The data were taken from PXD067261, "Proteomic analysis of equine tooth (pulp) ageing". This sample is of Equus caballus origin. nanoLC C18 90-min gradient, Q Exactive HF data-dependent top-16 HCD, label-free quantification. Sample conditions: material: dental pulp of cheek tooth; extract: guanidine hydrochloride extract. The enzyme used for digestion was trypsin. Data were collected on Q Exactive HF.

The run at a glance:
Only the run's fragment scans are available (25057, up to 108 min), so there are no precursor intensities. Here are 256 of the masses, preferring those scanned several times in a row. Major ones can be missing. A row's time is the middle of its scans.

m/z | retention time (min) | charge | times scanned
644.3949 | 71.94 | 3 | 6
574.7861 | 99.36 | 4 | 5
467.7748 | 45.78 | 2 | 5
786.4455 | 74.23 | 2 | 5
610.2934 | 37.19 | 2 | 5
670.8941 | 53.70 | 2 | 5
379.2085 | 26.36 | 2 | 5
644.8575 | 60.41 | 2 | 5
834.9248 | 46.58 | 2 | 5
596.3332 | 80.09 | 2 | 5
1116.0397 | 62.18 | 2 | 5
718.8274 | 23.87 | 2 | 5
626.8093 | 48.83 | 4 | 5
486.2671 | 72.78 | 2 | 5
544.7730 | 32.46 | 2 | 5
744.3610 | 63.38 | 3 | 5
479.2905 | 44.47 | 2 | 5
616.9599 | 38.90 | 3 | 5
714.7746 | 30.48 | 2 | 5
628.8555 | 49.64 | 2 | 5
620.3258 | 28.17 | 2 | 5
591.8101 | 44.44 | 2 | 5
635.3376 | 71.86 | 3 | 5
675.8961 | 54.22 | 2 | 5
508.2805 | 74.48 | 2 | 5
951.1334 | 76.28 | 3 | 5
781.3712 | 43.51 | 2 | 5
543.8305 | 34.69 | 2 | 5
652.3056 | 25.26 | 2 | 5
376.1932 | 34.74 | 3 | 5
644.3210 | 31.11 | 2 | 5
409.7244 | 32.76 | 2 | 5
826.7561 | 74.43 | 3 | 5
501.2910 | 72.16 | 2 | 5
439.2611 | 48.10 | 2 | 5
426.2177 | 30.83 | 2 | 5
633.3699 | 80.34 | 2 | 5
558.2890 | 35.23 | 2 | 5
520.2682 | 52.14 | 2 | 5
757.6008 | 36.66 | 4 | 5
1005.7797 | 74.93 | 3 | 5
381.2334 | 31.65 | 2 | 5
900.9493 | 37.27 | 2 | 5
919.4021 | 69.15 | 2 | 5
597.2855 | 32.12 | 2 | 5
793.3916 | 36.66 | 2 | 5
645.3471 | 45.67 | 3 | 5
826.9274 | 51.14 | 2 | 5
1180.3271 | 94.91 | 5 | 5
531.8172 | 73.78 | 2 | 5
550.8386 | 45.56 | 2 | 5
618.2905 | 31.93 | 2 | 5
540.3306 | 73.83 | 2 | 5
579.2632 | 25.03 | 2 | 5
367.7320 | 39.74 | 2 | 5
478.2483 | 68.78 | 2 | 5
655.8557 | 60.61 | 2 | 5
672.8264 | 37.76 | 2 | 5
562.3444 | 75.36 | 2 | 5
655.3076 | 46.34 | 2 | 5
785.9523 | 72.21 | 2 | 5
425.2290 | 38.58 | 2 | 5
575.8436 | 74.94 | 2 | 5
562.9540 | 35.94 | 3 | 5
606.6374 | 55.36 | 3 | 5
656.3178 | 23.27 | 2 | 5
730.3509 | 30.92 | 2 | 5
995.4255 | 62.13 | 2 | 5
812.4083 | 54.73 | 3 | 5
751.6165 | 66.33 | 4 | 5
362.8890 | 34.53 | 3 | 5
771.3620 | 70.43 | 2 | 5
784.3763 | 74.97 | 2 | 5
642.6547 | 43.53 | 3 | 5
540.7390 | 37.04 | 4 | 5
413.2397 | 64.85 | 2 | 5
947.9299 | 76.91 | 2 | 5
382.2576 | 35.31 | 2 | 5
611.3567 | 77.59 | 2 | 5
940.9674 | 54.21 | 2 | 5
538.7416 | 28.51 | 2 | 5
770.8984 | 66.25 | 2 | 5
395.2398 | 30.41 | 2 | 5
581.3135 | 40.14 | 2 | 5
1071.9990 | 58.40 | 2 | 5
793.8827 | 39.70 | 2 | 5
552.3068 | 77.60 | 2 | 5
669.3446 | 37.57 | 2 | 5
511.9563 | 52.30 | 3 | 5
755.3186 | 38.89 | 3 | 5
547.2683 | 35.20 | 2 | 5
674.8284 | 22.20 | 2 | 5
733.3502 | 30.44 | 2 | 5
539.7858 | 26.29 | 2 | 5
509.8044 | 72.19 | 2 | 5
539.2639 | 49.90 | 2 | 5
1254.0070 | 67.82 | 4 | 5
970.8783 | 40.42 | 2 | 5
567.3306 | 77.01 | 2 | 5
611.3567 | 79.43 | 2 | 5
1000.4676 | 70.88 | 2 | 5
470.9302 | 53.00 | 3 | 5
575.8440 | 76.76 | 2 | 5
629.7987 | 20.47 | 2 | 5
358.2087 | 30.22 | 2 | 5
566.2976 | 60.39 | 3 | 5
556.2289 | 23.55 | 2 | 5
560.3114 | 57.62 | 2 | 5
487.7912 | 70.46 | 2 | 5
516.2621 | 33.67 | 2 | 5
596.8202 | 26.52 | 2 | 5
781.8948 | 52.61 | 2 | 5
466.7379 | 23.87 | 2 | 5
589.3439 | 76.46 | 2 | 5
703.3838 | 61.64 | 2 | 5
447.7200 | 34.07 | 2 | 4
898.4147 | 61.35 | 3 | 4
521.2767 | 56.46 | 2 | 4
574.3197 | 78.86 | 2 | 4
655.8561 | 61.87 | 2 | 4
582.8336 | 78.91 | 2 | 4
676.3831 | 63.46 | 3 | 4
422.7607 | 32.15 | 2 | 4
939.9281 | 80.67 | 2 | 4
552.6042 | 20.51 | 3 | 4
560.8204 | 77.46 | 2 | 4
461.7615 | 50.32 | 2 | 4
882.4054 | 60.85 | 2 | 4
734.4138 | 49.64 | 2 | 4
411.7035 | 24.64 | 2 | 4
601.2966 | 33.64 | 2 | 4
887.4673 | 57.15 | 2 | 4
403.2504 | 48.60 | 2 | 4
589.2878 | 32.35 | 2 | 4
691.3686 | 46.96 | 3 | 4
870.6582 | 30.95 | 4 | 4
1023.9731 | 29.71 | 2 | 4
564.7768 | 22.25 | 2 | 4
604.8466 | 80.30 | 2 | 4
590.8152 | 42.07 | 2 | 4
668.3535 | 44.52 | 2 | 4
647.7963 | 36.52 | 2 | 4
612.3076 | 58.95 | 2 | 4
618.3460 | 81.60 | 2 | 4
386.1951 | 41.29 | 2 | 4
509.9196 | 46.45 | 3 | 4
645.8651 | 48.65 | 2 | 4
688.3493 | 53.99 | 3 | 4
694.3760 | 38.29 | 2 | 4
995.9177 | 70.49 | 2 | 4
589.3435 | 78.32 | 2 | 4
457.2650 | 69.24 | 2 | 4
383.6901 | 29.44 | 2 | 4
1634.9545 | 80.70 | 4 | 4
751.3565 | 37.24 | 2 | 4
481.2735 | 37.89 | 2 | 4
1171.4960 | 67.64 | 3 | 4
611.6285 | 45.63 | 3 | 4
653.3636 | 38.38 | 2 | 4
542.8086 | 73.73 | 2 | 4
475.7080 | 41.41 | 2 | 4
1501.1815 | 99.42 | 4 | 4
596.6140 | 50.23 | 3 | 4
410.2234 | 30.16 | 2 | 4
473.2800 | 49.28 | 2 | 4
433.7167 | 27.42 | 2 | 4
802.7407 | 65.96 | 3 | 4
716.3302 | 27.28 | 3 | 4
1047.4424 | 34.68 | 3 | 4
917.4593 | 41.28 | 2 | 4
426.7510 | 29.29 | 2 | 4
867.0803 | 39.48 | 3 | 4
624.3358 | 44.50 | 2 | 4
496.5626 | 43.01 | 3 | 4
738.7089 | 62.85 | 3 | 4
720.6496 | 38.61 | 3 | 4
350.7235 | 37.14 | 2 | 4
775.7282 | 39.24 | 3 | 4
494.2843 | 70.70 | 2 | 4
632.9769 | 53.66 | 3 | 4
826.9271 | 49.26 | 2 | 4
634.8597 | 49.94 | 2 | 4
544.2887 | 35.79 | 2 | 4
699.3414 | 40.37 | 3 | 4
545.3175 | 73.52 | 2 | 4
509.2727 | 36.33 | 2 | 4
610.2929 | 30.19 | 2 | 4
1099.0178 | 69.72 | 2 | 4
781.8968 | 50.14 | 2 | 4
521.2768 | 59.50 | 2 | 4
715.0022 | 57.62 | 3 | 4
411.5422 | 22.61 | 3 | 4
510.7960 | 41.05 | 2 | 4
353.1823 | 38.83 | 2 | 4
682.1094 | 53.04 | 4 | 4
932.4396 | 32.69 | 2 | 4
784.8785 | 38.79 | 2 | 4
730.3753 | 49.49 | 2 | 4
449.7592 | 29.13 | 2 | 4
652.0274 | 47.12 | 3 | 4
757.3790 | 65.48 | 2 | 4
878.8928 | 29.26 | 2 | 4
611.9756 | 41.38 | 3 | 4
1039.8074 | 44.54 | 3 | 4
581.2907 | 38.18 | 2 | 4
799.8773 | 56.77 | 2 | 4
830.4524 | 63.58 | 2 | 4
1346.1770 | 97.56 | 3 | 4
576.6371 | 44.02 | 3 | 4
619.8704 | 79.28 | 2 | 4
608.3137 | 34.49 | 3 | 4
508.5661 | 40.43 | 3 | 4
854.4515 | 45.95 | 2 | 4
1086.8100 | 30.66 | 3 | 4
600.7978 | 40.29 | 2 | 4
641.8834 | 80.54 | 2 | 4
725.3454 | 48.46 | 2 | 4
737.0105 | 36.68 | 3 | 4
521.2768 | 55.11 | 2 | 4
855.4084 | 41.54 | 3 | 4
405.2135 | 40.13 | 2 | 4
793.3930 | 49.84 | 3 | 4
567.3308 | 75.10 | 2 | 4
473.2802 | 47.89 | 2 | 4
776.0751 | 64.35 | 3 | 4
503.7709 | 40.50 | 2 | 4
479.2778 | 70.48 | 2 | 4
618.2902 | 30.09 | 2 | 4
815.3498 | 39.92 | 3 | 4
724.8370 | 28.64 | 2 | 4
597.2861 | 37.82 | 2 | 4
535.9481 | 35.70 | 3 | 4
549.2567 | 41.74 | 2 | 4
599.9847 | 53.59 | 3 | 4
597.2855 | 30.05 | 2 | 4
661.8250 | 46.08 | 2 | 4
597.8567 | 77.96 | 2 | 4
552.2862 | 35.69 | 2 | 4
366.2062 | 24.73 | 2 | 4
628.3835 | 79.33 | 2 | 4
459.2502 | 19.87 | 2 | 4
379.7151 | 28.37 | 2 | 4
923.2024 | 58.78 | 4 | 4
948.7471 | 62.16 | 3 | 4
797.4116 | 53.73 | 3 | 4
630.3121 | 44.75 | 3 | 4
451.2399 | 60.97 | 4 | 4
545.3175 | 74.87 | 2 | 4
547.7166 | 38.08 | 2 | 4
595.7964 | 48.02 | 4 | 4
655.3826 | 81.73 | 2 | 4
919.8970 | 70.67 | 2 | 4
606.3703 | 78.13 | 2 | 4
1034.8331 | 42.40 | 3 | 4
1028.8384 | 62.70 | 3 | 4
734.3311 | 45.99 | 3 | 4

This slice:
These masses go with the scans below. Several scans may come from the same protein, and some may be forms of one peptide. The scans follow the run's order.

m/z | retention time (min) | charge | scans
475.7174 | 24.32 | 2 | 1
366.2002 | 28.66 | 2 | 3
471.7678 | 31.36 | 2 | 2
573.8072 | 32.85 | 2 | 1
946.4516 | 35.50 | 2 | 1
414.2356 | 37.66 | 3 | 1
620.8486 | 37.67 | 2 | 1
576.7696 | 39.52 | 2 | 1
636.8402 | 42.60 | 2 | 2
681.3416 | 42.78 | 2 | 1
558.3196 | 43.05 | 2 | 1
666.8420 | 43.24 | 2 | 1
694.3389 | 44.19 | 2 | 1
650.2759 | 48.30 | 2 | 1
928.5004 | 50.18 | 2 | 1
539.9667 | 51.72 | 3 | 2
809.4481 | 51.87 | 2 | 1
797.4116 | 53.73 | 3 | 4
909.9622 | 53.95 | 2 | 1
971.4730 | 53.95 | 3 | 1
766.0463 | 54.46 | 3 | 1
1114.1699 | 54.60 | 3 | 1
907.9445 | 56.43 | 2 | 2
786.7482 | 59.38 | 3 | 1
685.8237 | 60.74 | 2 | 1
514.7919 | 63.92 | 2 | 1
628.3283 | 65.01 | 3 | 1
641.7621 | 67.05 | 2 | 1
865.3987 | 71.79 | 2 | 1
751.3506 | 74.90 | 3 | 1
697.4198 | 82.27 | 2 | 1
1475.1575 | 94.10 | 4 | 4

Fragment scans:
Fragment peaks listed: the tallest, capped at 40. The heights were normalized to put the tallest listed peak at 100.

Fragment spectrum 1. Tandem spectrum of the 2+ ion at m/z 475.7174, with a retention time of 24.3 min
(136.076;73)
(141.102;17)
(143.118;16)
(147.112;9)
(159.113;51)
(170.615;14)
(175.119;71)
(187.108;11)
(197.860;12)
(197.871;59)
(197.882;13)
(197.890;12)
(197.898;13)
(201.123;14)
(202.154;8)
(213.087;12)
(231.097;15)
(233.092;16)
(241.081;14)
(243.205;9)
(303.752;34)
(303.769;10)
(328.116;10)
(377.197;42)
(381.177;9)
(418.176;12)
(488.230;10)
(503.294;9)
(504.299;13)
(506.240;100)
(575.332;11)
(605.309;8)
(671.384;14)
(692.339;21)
Sequences that fit:
1. EESVEAMR | confident
From: Nestin (NES, F6YXF3)
Ions assigned:
y1 175.119
a2 231.097
b2-H2O 241.081
b3-H2O 328.116
y3 377.197
y4-H2O 488.230
y4 506.240
y5 605.309
y6 692.339

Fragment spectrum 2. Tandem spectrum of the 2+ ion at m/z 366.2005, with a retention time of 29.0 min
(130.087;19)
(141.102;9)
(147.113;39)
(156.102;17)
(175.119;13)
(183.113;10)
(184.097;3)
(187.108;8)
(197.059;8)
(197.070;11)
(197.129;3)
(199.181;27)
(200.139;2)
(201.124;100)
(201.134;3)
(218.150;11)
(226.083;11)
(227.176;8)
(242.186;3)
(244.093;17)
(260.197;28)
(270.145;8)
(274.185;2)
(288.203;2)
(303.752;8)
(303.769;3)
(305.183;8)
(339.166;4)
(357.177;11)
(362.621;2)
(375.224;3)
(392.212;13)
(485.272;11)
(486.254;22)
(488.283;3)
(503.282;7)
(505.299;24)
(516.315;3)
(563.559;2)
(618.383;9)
Sequences that fit: unknown

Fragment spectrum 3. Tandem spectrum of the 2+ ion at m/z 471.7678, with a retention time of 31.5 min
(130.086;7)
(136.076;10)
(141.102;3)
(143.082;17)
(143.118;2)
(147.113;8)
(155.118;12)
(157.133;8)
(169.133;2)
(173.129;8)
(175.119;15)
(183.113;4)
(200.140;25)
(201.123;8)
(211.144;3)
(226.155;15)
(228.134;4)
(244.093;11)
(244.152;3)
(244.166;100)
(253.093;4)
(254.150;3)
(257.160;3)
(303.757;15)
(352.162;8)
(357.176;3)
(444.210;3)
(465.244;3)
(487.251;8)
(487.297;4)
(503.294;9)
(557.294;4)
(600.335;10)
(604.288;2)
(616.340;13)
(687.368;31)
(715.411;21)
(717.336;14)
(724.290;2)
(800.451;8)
Sequences that fit:
1. AALSLQDPK | confident
From: Nestin (NES, F6YXF3)
Ions assigned:
y1-NH3 130.086
b2 143.082
y1 147.113
LS-CO internal 173.129
LS-H2O internal 183.113
LS internal 201.123
y2-H2O 226.155
QD internal 244.093
y2 244.166
LQD internal 357.176
SLQD internal 444.210
y4 487.251
y5 600.335
y6 687.368
y7 800.451

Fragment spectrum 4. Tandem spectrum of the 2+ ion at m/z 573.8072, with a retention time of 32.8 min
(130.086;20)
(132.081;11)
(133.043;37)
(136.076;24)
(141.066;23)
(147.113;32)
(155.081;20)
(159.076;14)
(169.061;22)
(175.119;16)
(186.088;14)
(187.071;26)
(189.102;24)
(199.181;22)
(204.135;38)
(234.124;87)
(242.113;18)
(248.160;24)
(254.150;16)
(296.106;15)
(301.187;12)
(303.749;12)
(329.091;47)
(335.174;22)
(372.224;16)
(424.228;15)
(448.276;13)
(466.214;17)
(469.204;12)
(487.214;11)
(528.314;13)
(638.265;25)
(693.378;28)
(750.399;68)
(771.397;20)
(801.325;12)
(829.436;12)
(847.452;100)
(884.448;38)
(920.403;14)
Sequences that fit:
1. ADLPGSSASLTK | confident
From: Sorbin and SH3 domain containing 2 (SORBS2, A0A3Q2H6X9)
Ions assigned:
y1-NH3 130.086
y1 147.113
a2 159.076
b2-H2O 169.061
b2 187.071
PGS internal 242.113
y2 248.160
y9++ 424.228
y4 448.276
PGSSAS internal 487.214
y7 693.378
y8 750.399
y9-H2O 829.436
y9 847.452
Apparently also in the isolation window: EGC[Carbamidomethyl]YGDMMGK (2+), giving y2 204.135, y3 335.174, y4 466.214, y6 638.265, y7 801.325

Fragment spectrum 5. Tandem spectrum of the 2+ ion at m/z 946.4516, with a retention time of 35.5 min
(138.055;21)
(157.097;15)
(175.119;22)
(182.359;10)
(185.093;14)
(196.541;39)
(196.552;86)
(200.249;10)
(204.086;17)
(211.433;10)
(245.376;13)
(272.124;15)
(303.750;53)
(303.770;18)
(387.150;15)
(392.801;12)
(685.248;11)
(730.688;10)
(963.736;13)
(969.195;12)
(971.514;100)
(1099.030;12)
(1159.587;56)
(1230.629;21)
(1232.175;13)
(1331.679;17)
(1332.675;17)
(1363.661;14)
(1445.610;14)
Sequences that fit:
1. SPSDSSTASTPVTEQIER | probable
From: Drebrin (DBN1, A0A9L0SBP6)
Ions assigned:
a2 157.097
y1 175.119
b2 185.093
b3 272.124
b4 387.150
y8 971.514
y10 1159.587
y11 1230.629
y12 1331.679
y12 isotope 1332.675

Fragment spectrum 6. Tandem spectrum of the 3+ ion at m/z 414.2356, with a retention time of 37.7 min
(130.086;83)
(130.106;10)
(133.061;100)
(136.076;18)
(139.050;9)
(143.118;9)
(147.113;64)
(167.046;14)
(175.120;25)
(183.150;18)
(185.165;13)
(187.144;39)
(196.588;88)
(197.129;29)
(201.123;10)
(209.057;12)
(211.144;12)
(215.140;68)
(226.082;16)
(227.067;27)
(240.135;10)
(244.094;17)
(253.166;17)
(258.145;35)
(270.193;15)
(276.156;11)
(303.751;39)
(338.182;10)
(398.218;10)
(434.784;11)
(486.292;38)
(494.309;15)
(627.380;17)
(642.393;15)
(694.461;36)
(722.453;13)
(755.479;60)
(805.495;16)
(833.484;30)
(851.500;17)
Sequences that fit:
1. DQEILRPLEK | confident
From: Nestin (NES, F6YXF3)
Ions assigned:
y1-NH3 130.086
y1 147.113
b2-H2O 226.082
b2-NH3 227.067
b2 244.094
y2-H2O 258.145
y2 276.156
y7++ 434.784
y4 486.292
y5 642.393
y6 755.479

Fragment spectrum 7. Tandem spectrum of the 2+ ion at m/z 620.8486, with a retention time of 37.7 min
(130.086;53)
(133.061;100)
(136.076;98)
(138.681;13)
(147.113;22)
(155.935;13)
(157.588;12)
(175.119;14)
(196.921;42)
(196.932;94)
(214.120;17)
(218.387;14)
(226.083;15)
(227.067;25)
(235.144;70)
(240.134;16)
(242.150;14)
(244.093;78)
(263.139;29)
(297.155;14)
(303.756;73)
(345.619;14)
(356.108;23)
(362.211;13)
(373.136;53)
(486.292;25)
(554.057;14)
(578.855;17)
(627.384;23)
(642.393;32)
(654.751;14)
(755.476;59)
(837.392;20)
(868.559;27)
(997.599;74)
Same neutral mass as scan 6, in a different charge state and at about the same time. The peaks in common include that scan's b2, y1, y4, y5 and y6.
Sequences that fit:
1. DQEILRPLEK | confident
From: Nestin (NES, F6YXF3)
Ions assigned:
y1-NH3 130.086
y1 147.113
b2-H2O 226.083
b2-NH3 227.067
b2 244.093
b3-NH3 356.108
b3 373.136
y4 486.292
y5 642.393
y6 755.476
y7 868.559
y8 997.599

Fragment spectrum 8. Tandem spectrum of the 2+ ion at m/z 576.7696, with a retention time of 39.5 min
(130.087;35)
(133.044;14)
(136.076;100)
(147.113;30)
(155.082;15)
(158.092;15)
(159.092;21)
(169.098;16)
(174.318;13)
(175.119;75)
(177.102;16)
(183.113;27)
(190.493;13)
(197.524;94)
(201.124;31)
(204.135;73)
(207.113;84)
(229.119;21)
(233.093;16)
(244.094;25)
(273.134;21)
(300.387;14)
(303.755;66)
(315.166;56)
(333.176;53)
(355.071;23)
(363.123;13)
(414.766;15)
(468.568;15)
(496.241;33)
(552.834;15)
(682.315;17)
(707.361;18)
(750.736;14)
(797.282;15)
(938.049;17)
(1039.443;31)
Sequences that fit:
1. IDQNWYEGK | confident
From: Sorbin and SH3 domain containing 2 (SORBS2, A0A3Q2H6X9)
Ions assigned:
y1-NH3 130.087
Y immonium 136.076
y1 147.113
W immonium 159.092
a2 201.124
y2 204.135
b2 229.119
DQ internal 244.094
y3-H2O 315.166
y3 333.176
y4 496.241
y5 682.315
y8 1039.443

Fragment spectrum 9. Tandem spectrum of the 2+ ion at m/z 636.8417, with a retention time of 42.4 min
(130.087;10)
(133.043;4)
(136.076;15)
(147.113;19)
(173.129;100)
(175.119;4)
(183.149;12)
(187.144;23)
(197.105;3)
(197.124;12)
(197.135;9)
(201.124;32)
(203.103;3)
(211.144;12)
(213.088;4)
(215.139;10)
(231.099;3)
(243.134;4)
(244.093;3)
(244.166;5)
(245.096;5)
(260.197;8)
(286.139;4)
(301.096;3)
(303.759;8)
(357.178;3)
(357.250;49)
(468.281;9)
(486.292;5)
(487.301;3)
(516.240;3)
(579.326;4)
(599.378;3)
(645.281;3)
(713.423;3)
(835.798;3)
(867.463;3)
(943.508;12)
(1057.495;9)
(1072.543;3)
Sequences that fit:
1. SLETENLEPLK | confident
From: Nestin (NES, F6YXF3)
Ions assigned:
y1-NH3 130.087
y1 147.113
a2 173.129
PL-CO internal 183.149
b2 201.124
ET-CO internal 203.103
PL internal 211.144
ET-H2O internal 213.088
LE-CO internal 215.139
ET internal 231.099
LE internal 243.134
EN internal 244.093
y2 260.197
ENL internal 357.178
y3 357.250
y4-H2O 468.281
y4 486.292
y5 599.378
y6 713.423
y8 943.508
y9 1072.543

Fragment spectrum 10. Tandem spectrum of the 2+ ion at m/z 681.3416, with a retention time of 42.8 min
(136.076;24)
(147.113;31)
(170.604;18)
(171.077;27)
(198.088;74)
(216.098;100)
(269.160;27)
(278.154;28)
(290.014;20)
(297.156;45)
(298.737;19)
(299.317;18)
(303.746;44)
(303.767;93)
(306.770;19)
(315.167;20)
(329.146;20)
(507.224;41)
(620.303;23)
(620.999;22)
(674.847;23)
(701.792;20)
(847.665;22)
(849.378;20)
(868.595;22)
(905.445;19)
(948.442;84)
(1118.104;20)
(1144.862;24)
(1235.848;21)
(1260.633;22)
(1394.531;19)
Sequences that fit:
1. GASVVVNDLGGDMK | confident
From: Peroxisomal multifunctional enzyme type 2 (HSD17B4, A0A3Q2LE65)
Ions assigned:
y1 147.113
b3-H2O 198.088
b3 216.098
y2 278.154
b4-H2O 297.156
b4 315.167
VND internal 329.146
y5 507.224
y6 620.303
y8 849.378
y9 948.442

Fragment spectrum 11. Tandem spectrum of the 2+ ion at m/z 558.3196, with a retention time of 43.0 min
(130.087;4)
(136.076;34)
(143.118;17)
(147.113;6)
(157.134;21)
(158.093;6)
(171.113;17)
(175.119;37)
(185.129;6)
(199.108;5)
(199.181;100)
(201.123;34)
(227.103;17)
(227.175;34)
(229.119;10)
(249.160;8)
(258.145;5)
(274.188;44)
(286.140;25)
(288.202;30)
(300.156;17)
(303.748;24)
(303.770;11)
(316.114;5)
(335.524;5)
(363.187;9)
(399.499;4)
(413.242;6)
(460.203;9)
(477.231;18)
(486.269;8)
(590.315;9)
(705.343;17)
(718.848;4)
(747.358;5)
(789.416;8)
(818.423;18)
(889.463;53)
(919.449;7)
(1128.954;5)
Sequences that fit:
1. IIAIDINSEK | confident
From: Enoyl reductase (ER) domain-containing protein (LOC111772842, A0A3Q2HYX3)
Ions assigned:
y1-NH3 130.087
y1 147.113
IA-CO internal 157.134
IA internal 185.129
a2 199.181
ID-CO internal 201.123
b2 227.175
ID internal 229.119
y2-H2O 258.145
AID internal 300.156
y3 363.187
IAID internal 413.242
y4-NH3 460.203
y4 477.231
y5 590.315
y6 705.343
y7 818.423
y8 889.463

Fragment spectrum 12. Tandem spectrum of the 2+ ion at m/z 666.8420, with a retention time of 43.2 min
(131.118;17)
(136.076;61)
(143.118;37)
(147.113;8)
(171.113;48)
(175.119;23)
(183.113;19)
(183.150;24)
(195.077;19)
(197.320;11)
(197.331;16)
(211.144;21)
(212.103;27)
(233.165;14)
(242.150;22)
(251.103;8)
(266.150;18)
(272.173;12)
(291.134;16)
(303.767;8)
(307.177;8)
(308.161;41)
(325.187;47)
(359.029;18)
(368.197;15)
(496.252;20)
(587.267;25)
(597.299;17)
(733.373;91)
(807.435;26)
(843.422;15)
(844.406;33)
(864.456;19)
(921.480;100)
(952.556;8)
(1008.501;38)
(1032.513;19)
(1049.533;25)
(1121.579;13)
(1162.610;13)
Sequences that fit:
1. NPLFQPSSSLDK | probable
From: Hydroxyacyl-coenzyme A dehydrogenase, mitochondrial (HADH, A0A9L0SG04)
Ions assigned:
y1 147.113
b2-NH3 195.077
b2 212.103
b3-H2O 307.177
b3-NH3 308.161
b3 325.187
PSSSLD internal 587.267
y7 733.373
y8-H2O 843.422
y8-NH3 844.406
y9 1008.501
y10 1121.579
Apparently also in the isolation window: AVLQGGPLTGTYR (2+), giving b2 171.113, y1 175.119, y4 496.252, y5 597.299, y7 807.435, y8 864.456, y9 921.480, y10 1049.533

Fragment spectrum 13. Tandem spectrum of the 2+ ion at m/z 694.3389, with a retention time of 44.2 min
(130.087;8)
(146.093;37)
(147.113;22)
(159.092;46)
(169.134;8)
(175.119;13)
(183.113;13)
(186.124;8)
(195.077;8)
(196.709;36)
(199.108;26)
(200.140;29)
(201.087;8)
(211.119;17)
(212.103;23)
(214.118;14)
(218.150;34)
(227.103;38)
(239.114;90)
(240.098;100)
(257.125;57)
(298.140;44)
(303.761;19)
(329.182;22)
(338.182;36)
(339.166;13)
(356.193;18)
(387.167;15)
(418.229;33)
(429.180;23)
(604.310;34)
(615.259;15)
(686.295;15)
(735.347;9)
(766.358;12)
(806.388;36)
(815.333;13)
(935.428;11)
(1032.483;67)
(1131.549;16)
Sequences that fit:
1. QQVPEAMWAEAK | confident
From: Nestin (NES, F6YXF3)
Ions assigned:
y1-NH3 130.087
y1 147.113
W immonium 159.092
PE-CO internal 199.108
y2-H2O 200.140
EA internal 201.087
y2 218.150
PE internal 227.103
b2-H2O 239.114
b2-NH3 240.098
b2 257.125
PEA internal 298.140
y3-H2O 329.182
b3-H2O 338.182
b3-NH3 339.166
b3 356.193
WAE internal 387.167
y4 418.229
PEAM internal 429.180
y5 604.310
PEAMW internal 615.259
PEAMWA internal 686.295
y6 735.347
b7-H2O 766.358
y7 806.388
y8 935.428
y9 1032.483
y10 1131.549

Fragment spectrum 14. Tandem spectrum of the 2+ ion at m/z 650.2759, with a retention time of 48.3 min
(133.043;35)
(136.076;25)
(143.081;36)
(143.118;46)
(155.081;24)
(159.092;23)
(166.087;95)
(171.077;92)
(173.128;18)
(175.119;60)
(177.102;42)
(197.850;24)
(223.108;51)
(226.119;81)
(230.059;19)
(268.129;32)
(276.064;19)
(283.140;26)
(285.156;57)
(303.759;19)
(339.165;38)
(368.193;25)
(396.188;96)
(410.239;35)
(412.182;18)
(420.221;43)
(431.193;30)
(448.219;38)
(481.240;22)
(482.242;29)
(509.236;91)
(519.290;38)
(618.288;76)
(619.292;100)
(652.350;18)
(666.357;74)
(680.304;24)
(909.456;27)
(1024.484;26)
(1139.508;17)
Sequences that fit:
1. C[Carbamidomethyl]DDGWFVGTSR | confident
From: Sorbin and SH3 domain containing 2 (SORBS2, A0A3Q2H6X9)
Ions assigned:
a1 133.043
W immonium 159.092
y1 175.119
b2 276.064
y4 420.221
y5 519.290
y6 666.357
y8 909.456
y9 1024.484
y10 1139.508

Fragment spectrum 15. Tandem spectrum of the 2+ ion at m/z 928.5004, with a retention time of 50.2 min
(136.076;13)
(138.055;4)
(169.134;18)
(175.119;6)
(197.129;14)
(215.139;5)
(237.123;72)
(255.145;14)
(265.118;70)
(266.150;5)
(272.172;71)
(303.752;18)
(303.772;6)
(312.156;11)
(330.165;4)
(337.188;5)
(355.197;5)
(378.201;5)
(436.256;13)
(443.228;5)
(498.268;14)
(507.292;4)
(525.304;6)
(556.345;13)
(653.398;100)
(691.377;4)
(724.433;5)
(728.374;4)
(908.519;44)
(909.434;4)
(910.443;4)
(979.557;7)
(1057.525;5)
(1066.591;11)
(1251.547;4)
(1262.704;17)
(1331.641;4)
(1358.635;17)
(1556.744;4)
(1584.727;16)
Sequences that fit:
1. TYITDPVSAPSAPPLQAK | probable
From: LIM domain containing preferred translocation partner in lipoma (LPP, F7CTC3)
Ions assigned:
Y immonium 136.076
PV-CO internal 169.134
PV internal 197.129
IT internal 215.139
a2 237.123
b2 265.118
APP internal 266.150
DPV internal 312.156
ITD internal 330.165
PVSA internal 355.197
b3 378.201
PPLQ internal 436.256
PPLQA internal 507.292
y5 556.345
y6 653.398
y7 724.433
y9 908.519
y10 979.557
y11 1066.591
y13 1262.704

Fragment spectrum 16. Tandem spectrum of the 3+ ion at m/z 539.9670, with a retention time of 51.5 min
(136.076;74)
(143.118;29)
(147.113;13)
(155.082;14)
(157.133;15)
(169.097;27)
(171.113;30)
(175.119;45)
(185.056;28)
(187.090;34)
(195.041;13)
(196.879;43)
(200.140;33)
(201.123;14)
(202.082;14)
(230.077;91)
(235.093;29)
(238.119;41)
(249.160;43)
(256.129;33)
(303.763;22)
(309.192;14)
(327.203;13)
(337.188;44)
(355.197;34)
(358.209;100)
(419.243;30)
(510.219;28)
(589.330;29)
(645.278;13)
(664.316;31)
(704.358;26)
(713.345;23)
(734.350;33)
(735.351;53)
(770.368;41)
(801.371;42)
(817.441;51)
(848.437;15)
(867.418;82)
Sequences that fit:
1. VAIPASVLPGPEEPGGK | probable
From: Nestin (NES, F6YXF3)
Ions assigned:
a2 143.118
y1 147.113
b2 171.113
PAS-H2O internal 238.119
PAS internal 256.129
PASV internal 355.197
y4 358.209
PGPEE internal 510.219
y7 713.345
y8 770.368
y9 867.418

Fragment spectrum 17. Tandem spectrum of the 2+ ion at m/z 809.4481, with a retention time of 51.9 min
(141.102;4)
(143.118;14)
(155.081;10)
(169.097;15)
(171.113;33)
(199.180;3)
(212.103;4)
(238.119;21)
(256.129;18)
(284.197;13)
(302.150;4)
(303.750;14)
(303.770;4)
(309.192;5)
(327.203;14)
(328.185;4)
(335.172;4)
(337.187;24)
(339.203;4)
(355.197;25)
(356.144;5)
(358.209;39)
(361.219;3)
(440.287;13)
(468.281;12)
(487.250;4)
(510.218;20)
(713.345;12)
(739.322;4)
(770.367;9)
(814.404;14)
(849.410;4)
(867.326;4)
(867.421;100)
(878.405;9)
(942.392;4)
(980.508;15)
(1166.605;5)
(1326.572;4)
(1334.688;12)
The same neutral mass as scan 16, at another charge and at about the same time. The peaks in common include that scan's b2, y4, y7, y8 and y9.
Sequences that fit:
1. VAIPASVLPGPEEPGGK | confident
From: Nestin (NES, F6YXF3)
Ions assigned:
PA-CO internal 141.102
a2 143.118
PG internal 155.081
PA internal 169.097
b2 171.113
PGG internal 212.103
PAS-H2O internal 238.119
PAS internal 256.129
b3 284.197
PASV internal 355.197
PEE internal 356.144
y4 358.209
PASVL internal 468.281
y5 487.250
PGPEE internal 510.218
y7 713.345
y8 770.367
y9-H2O 849.410
y9 867.421
y10 980.508
y12 1166.605
y14 1334.688

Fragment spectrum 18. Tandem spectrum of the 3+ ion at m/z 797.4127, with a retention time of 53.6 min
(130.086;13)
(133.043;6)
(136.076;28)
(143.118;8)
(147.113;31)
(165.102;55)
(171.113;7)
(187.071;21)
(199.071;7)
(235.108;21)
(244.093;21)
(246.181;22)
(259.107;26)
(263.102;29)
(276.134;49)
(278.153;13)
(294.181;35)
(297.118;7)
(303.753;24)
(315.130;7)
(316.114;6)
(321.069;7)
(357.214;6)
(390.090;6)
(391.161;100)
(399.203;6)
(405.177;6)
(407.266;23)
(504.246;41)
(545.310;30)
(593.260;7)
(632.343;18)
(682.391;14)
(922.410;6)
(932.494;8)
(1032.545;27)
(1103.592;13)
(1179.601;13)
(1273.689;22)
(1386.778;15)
Sequences that fit:
1. FQEEGEGQVLGLAEKETAVEVK | probable
From: Nestin (NES, F6YXF3)
Ions assigned:
y1-NH3 130.086
y1 147.113
GEG internal 244.093
y2 246.181
b2-NH3 259.107
b2 276.134
EGQ-H2O internal 297.118
EGQ internal 315.130
EEG internal 316.114
y3-H2O 357.214
b3 405.177
y9 1032.545
y10 1103.592
y12 1273.689
y13 1386.778

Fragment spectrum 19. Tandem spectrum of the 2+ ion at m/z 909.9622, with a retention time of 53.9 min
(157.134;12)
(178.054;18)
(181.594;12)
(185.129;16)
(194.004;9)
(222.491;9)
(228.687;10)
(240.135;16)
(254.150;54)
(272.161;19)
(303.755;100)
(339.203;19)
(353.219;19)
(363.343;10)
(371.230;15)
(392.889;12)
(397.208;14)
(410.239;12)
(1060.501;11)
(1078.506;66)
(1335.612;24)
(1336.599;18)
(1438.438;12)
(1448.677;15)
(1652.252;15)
Sequences that fit:
1. LASVLGAEPALDSEMTSK | probable
From: Dipeptidyl peptidase 3 (DPP3, F6TNY4)
Ions assigned:
a2 157.134
b2 185.129
b3-H2O 254.150
b3 272.161
b4-H2O 353.219
b4 371.230
PALD internal 397.208
y10-H2O 1060.501
y10 1078.506
y13 1335.612

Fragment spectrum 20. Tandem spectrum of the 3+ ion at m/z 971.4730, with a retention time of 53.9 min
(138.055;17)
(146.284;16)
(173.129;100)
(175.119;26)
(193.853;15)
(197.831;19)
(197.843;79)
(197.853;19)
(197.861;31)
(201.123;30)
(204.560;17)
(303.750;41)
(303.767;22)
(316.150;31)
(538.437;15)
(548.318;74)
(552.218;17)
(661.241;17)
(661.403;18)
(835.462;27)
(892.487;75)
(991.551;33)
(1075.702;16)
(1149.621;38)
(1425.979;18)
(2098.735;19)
Sequences that fit:
1. SLDSTETYSQHAQSLDGTVGSSIPLYR | probable
From: Sorbin and SH3 domain containing 2 (SORBS2, A0A3Q2H6X9)
Ions assigned:
a2 173.129
y1 175.119
b2 201.123
b3 316.150
y4 548.318
y5 661.403
y7 835.462
y8 892.487
y9 991.551
y11 1149.621

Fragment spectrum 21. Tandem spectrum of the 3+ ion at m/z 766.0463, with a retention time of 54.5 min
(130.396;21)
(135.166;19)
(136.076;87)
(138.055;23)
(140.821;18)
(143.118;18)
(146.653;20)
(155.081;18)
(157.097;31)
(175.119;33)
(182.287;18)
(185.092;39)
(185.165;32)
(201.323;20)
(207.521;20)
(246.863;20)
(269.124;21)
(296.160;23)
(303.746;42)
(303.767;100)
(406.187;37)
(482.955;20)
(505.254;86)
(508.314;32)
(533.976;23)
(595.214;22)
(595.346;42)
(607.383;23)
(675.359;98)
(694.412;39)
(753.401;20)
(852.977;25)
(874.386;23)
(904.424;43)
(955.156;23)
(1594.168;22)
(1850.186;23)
Sequences that fit:
1. SPPTVLVVC[Carbamidomethyl]GPGNNGGDGLVC[Carbamidomethyl]AR | probable
From: NAD(P)H-hydrate epimerase (NAXE, A0A3Q2LNW9)
Ions assigned:
a2 157.097
y1 175.119
b2 185.092
PGN internal 269.124
PPT internal 296.160
y3 406.187
y4 505.254
PPTVL internal 508.314
b6 595.346
PPTVLV internal 607.383
y6 675.359
b7 694.412
y9 904.424

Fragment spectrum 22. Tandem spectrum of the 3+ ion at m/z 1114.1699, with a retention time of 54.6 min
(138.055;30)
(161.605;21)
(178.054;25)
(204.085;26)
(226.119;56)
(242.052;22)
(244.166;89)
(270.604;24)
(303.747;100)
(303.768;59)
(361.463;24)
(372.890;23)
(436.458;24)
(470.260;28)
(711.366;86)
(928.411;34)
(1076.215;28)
Sequences that fit:
1. AQDGLAGEEESIEEGEPQLTAAGEGC[Carbamidomethyl]PGSPEPK picked at isotope +1 | possible
From: Nestin (NES, F6YXF3), if the peptide is right
Ions assigned:
y2 244.166
y4 470.260
y7 711.366
y9 928.411

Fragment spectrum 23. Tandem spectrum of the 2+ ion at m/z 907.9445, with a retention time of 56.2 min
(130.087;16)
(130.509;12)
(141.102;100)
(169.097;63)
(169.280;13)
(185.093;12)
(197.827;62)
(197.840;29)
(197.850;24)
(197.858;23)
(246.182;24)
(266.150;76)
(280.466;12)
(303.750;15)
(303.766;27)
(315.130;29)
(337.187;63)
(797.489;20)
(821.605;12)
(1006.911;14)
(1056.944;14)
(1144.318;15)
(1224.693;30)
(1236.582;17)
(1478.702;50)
Sequences that fit:
1. APPAPSGSGEVDELFDVK | possible
From: Coatomer subunit epsilon (COPE, F6Z2I1), if the peptide is right
Ions assigned:
y1-NH3 130.087
a2 141.102
b2 169.097
PS internal 185.093
y2 246.182
b3 266.150
b4 337.187
y14 1478.702

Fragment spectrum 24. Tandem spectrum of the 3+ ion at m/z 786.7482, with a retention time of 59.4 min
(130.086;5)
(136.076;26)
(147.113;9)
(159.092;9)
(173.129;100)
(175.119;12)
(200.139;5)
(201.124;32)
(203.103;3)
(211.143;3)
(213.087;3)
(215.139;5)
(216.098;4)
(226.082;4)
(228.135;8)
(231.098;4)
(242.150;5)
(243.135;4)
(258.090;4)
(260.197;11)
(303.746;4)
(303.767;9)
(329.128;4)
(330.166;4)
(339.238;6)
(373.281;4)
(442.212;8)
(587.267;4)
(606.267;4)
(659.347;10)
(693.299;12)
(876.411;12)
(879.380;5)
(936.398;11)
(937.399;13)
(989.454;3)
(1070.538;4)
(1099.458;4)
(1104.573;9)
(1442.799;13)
Compared with scan 9, this peptide measures about 1085.55 Da heavier. Recurring here: scan 9's b2, y1 and y2. Shifted by that mass: scan 9's y3 to 1442.799 (y13 here).
Sequences that fit:
1. SLETENLEPLKSTGEDLEILK | probable
From: Nestin (NES, F6YXF3)
Ions assigned:
y1-NH3 130.086
y1 147.113
a2 173.129
NL-CO internal 200.139
b2 201.124
ET-CO internal 203.103
PL internal 211.143
ET-H2O internal 213.087
LE-CO internal 215.139
NL internal 228.135
ET internal 231.098
LE internal 243.135
y2 260.197
b3 330.166
PLK internal 339.238
y3 373.281
y10 1104.573
y13 1442.799

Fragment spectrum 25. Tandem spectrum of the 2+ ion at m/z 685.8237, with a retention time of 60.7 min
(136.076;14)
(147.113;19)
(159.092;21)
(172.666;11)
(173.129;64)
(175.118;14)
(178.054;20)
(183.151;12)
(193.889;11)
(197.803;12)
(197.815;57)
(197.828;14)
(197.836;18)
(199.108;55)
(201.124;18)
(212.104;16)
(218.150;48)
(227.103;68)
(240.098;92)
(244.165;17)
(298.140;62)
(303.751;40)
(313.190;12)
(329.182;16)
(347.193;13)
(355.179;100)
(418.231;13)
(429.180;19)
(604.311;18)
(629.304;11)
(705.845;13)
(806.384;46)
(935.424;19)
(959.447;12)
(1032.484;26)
Compared with scan 13, the neutral mass is about 17.03 Da lighter. Shared peaks include that scan's y1, y2, y4, y5, y7, y8 and y9. Shifted by that mass: scan 13's b2 to 240.098.
Sequences that fit:
1. [Gln->pyro-Glu]-QQVPEAMWAEAK | confident
From: Nestin (NES, F6YXF3)
Ions assigned:
y1 147.113
W immonium 159.092
y2-NH3 201.124
a2 212.104
y2 218.150
b2 240.098
PEA internal 298.140
y3-H2O 329.182
y3 347.193
y4 418.231
PEAM internal 429.180
y5 604.311
y7 806.384
y8 935.424
y9 1032.484

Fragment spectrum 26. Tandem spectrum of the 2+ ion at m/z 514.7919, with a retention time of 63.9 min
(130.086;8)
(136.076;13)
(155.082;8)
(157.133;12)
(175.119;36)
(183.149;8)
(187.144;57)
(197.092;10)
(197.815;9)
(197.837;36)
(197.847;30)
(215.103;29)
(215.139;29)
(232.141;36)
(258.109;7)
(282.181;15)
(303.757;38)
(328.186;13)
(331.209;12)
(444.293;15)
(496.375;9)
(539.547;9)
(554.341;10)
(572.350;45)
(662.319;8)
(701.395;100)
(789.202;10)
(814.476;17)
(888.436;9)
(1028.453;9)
Sequences that fit:
1. [Acetyl]-ATIEQLVGR | confident
From: Fatty acid binding protein 5 (FABP5, F6RGN2)
Ions assigned:
y1 175.119
TI-CO internal 187.144
b2-H2O 197.092
b2 215.103
TI internal 215.139
y2 232.141
EQ internal 258.109
b3 328.186
y3 331.209
y4 444.293
y5 572.350
y6 701.395
y7 814.476

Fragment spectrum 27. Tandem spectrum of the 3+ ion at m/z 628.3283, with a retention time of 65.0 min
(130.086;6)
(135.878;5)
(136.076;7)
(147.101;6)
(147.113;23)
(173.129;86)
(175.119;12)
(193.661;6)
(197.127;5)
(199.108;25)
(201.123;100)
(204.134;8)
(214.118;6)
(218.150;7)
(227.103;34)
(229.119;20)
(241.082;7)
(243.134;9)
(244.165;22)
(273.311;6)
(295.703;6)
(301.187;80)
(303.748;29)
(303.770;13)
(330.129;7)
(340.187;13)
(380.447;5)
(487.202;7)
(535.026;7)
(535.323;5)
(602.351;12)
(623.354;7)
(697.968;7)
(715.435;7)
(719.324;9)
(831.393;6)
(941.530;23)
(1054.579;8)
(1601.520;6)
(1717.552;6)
Sequences that fit:
1. DLEEAAALEPELSTLPGK | probable
From: Nestin (NES, F6YXF3)
Ions assigned:
y1-NH3 130.086
y1 147.113
EP-CO internal 199.108
a2 201.123
y2 204.134
AAA internal 214.118
EP internal 227.103
b2 229.119
LE internal 243.134
y3 301.187
EEA internal 330.129
LEP internal 340.187
b4 487.202
y6 602.351
y7 715.435
y9 941.530

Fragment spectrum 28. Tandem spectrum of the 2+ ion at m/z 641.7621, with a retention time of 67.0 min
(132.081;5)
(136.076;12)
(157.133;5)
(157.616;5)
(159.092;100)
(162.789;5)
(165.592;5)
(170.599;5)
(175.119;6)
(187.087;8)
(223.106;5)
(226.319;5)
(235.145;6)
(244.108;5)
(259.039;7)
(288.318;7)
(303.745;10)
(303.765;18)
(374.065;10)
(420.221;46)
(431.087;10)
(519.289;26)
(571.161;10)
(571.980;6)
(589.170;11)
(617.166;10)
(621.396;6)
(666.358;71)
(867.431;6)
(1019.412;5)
Against scan 14, this peptide measures about 17.03 Da lighter. Shared peaks include that scan's y1, y4, y5 and y6. Moved by the same mass: scan 14's b2 to 259.039.
Sequences that fit:
1. C[Pyro-carbamidomethyl]DDGWFVGTSR | likely
From: Sorbin and SH3 domain containing 2 (SORBS2, A0A3Q2H6X9), if the peptide is right
Ions assigned:
W immonium 159.092
y1 175.119
GW internal 244.108
b2 259.039
b3 374.065
y4 420.221
b4 431.087
y5 519.289
a5 589.170
b5 617.166
y6 666.358

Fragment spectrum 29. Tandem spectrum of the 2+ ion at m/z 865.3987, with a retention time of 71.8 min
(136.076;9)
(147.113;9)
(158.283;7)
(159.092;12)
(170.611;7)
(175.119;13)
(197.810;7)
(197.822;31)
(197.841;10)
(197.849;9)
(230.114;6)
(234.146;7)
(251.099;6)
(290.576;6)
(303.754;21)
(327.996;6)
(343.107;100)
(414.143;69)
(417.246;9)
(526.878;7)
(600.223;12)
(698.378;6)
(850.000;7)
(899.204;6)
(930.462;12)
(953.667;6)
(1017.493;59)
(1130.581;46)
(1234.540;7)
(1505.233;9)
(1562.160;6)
Sequences that fit:
1. C[Carbamidomethyl]AQ[Ammonia-loss]AWLSNQAAELER | likely
From: Nestin (NES, F6YXF3), if the peptide is right
Ions assigned:
W immonium 159.092
y1 175.119
b3 343.107
b4 414.143
y3 417.246
b5 600.223
y8 930.462
y9 1017.493
y10 1130.581

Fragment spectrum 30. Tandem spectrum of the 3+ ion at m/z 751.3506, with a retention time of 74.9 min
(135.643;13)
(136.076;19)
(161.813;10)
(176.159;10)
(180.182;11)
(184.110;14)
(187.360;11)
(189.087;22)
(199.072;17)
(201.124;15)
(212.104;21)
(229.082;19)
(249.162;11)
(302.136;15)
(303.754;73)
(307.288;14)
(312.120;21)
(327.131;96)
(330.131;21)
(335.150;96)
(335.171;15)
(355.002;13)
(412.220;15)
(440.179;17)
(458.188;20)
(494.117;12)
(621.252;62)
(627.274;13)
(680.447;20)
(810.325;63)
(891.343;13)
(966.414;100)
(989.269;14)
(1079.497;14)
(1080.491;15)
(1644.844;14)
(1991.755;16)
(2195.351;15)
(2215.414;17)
Sequences that fit:
1. [Acetyl]-ADTQYILPNDIGVSC[Carbamidomethyl]LDC[Carbamidomethyl]R | probable
From: Dipeptidyl peptidase 3 (DPP3, F6TNY4)
Ions assigned:
Y immonium 136.076
PN-CO internal 184.110
PN internal 212.104
b2 229.082
a3 302.136
b3-H2O 312.120
PND internal 327.131
b3 330.131
y2 335.150
b4-H2O 440.179
b4 458.188
b5 621.252
y6 810.325
y8 966.414
y9 1079.497
y9 isotope 1080.491

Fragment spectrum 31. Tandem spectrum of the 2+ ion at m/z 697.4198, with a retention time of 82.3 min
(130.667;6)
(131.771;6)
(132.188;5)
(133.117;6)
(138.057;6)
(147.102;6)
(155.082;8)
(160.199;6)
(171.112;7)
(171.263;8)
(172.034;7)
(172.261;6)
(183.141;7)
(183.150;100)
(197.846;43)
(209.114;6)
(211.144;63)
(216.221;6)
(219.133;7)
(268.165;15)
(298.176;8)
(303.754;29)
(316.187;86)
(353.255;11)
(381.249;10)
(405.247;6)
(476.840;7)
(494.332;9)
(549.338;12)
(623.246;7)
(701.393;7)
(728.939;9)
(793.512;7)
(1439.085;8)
Sequences that fit:
1. LGPLLSVLSPTPLS | confident
From: Nestin (NES, F6YXF3)
Ions assigned:
b2 171.112
y2 219.133
b3 268.165
y3-H2O 298.176
y3 316.187
a4 353.255
b4 381.249
b5 494.332
b8 793.512

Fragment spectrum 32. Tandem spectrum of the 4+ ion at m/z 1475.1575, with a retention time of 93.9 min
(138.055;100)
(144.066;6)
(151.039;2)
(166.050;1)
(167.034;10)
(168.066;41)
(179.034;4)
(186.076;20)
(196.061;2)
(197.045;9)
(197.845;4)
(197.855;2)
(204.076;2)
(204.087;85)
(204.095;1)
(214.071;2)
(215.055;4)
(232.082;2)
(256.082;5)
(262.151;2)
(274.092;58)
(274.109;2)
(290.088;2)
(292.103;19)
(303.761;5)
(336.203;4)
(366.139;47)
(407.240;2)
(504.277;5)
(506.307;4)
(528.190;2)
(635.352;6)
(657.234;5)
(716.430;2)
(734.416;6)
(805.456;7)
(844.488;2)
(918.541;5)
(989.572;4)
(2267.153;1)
Sequences that fit: no reliable match

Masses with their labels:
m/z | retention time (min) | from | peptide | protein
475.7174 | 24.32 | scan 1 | EESVEAMR | NES
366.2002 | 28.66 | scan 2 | unlabelled | -
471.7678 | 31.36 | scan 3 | AALSLQDPK | NES
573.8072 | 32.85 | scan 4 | ADLPGSSASLTK | SORBS2
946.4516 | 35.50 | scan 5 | SPSDSSTASTPVTEQIER | DBN1
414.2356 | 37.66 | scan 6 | DQEILRPLEK | NES
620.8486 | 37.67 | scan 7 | DQEILRPLEK | NES
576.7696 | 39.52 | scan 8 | IDQNWYEGK | SORBS2
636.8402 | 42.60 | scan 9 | SLETENLEPLK | NES
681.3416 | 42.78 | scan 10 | GASVVVNDLGGDMK | HSD17B4
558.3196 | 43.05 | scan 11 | IIAIDINSEK | Enoyl reductase (ER) domain-containing protein (A0A3Q2HYX3)
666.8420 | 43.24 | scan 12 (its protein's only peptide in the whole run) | NPLFQPSSSLDK | HADH (rests on one peptide)
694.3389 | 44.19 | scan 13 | QQVPEAMWAEAK | NES
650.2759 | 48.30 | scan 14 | C[Carbamidomethyl]DDGWFVGTSR | SORBS2
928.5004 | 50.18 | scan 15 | TYITDPVSAPSAPPLQAK | LPP
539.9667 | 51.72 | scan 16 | VAIPASVLPGPEEPGGK | NES
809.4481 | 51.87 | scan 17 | VAIPASVLPGPEEPGGK | NES
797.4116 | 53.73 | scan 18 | FQEEGEGQVLGLAEKETAVEVK | NES
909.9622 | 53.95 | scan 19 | LASVLGAEPALDSEMTSK | DPP3
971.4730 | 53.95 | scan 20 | SLDSTETYSQHAQSLDGTVGSSIPLYR | SORBS2
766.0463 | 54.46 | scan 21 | SPPTVLVVC[Carbamidomethyl]GPGNNGGDGLVC[Carbamidomethyl]AR | NAXE
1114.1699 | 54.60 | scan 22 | AQDGLAGEEESIEEGEPQLTAAGEGC[Carbamidomethyl]PGSPEPK picked at isotope +1 (uncertain) | NES, if the peptide is right
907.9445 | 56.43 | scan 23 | APPAPSGSGEVDELFDVK (uncertain) | COPE, if the peptide is right
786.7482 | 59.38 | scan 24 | SLETENLEPLKSTGEDLEILK | NES
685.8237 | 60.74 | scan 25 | [Gln->pyro-Glu]-QQVPEAMWAEAK | NES
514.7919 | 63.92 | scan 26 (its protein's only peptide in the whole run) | [Acetyl]-ATIEQLVGR | FABP5 (rests on one peptide)
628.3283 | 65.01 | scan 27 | DLEEAAALEPELSTLPGK | NES
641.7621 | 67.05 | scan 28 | C[Pyro-carbamidomethyl]DDGWFVGTSR (uncertain) | SORBS2, if the peptide is right
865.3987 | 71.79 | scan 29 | C[Carbamidomethyl]AQ[Ammonia-loss]AWLSNQAAELER (uncertain) | NES, if the peptide is right
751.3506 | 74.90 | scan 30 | [Acetyl]-ADTQYILPNDIGVSC[Carbamidomethyl]LDC[Carbamidomethyl]R | DPP3
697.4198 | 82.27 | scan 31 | LGPLLSVLSPTPLS | NES
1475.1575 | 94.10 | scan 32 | unlabelled | -

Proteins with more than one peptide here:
- Scans 1, 3, 6, 7, 9, 13, 16, 17, 18, 24, 25, 27 and 31: 10 peptides of Nestin (NES, F6YXF3). These scans cover residues 379-387, 401-414, 479-507, 550-571, 958-967, 978-1006 and 1307-1324 of its 1795 residues. Scans 22 and 29 may belong here too.
- Scans 4, 8, 14 and 20: 4 peptides of Sorbin and SH3 domain containing 2 (SORBS2, A0A3Q2H6X9). These scans cover residues 130-156, 382-393, 1073-1081 and 1177-1187 of its 1203 residues. Scan 28 may belong here too.
- Scans 19 and 30: 2 peptides of Dipeptidyl peptidase 3 (DPP3, F6TNY4). These scans cover residues 2-20 and 216-233 of its 776 residues.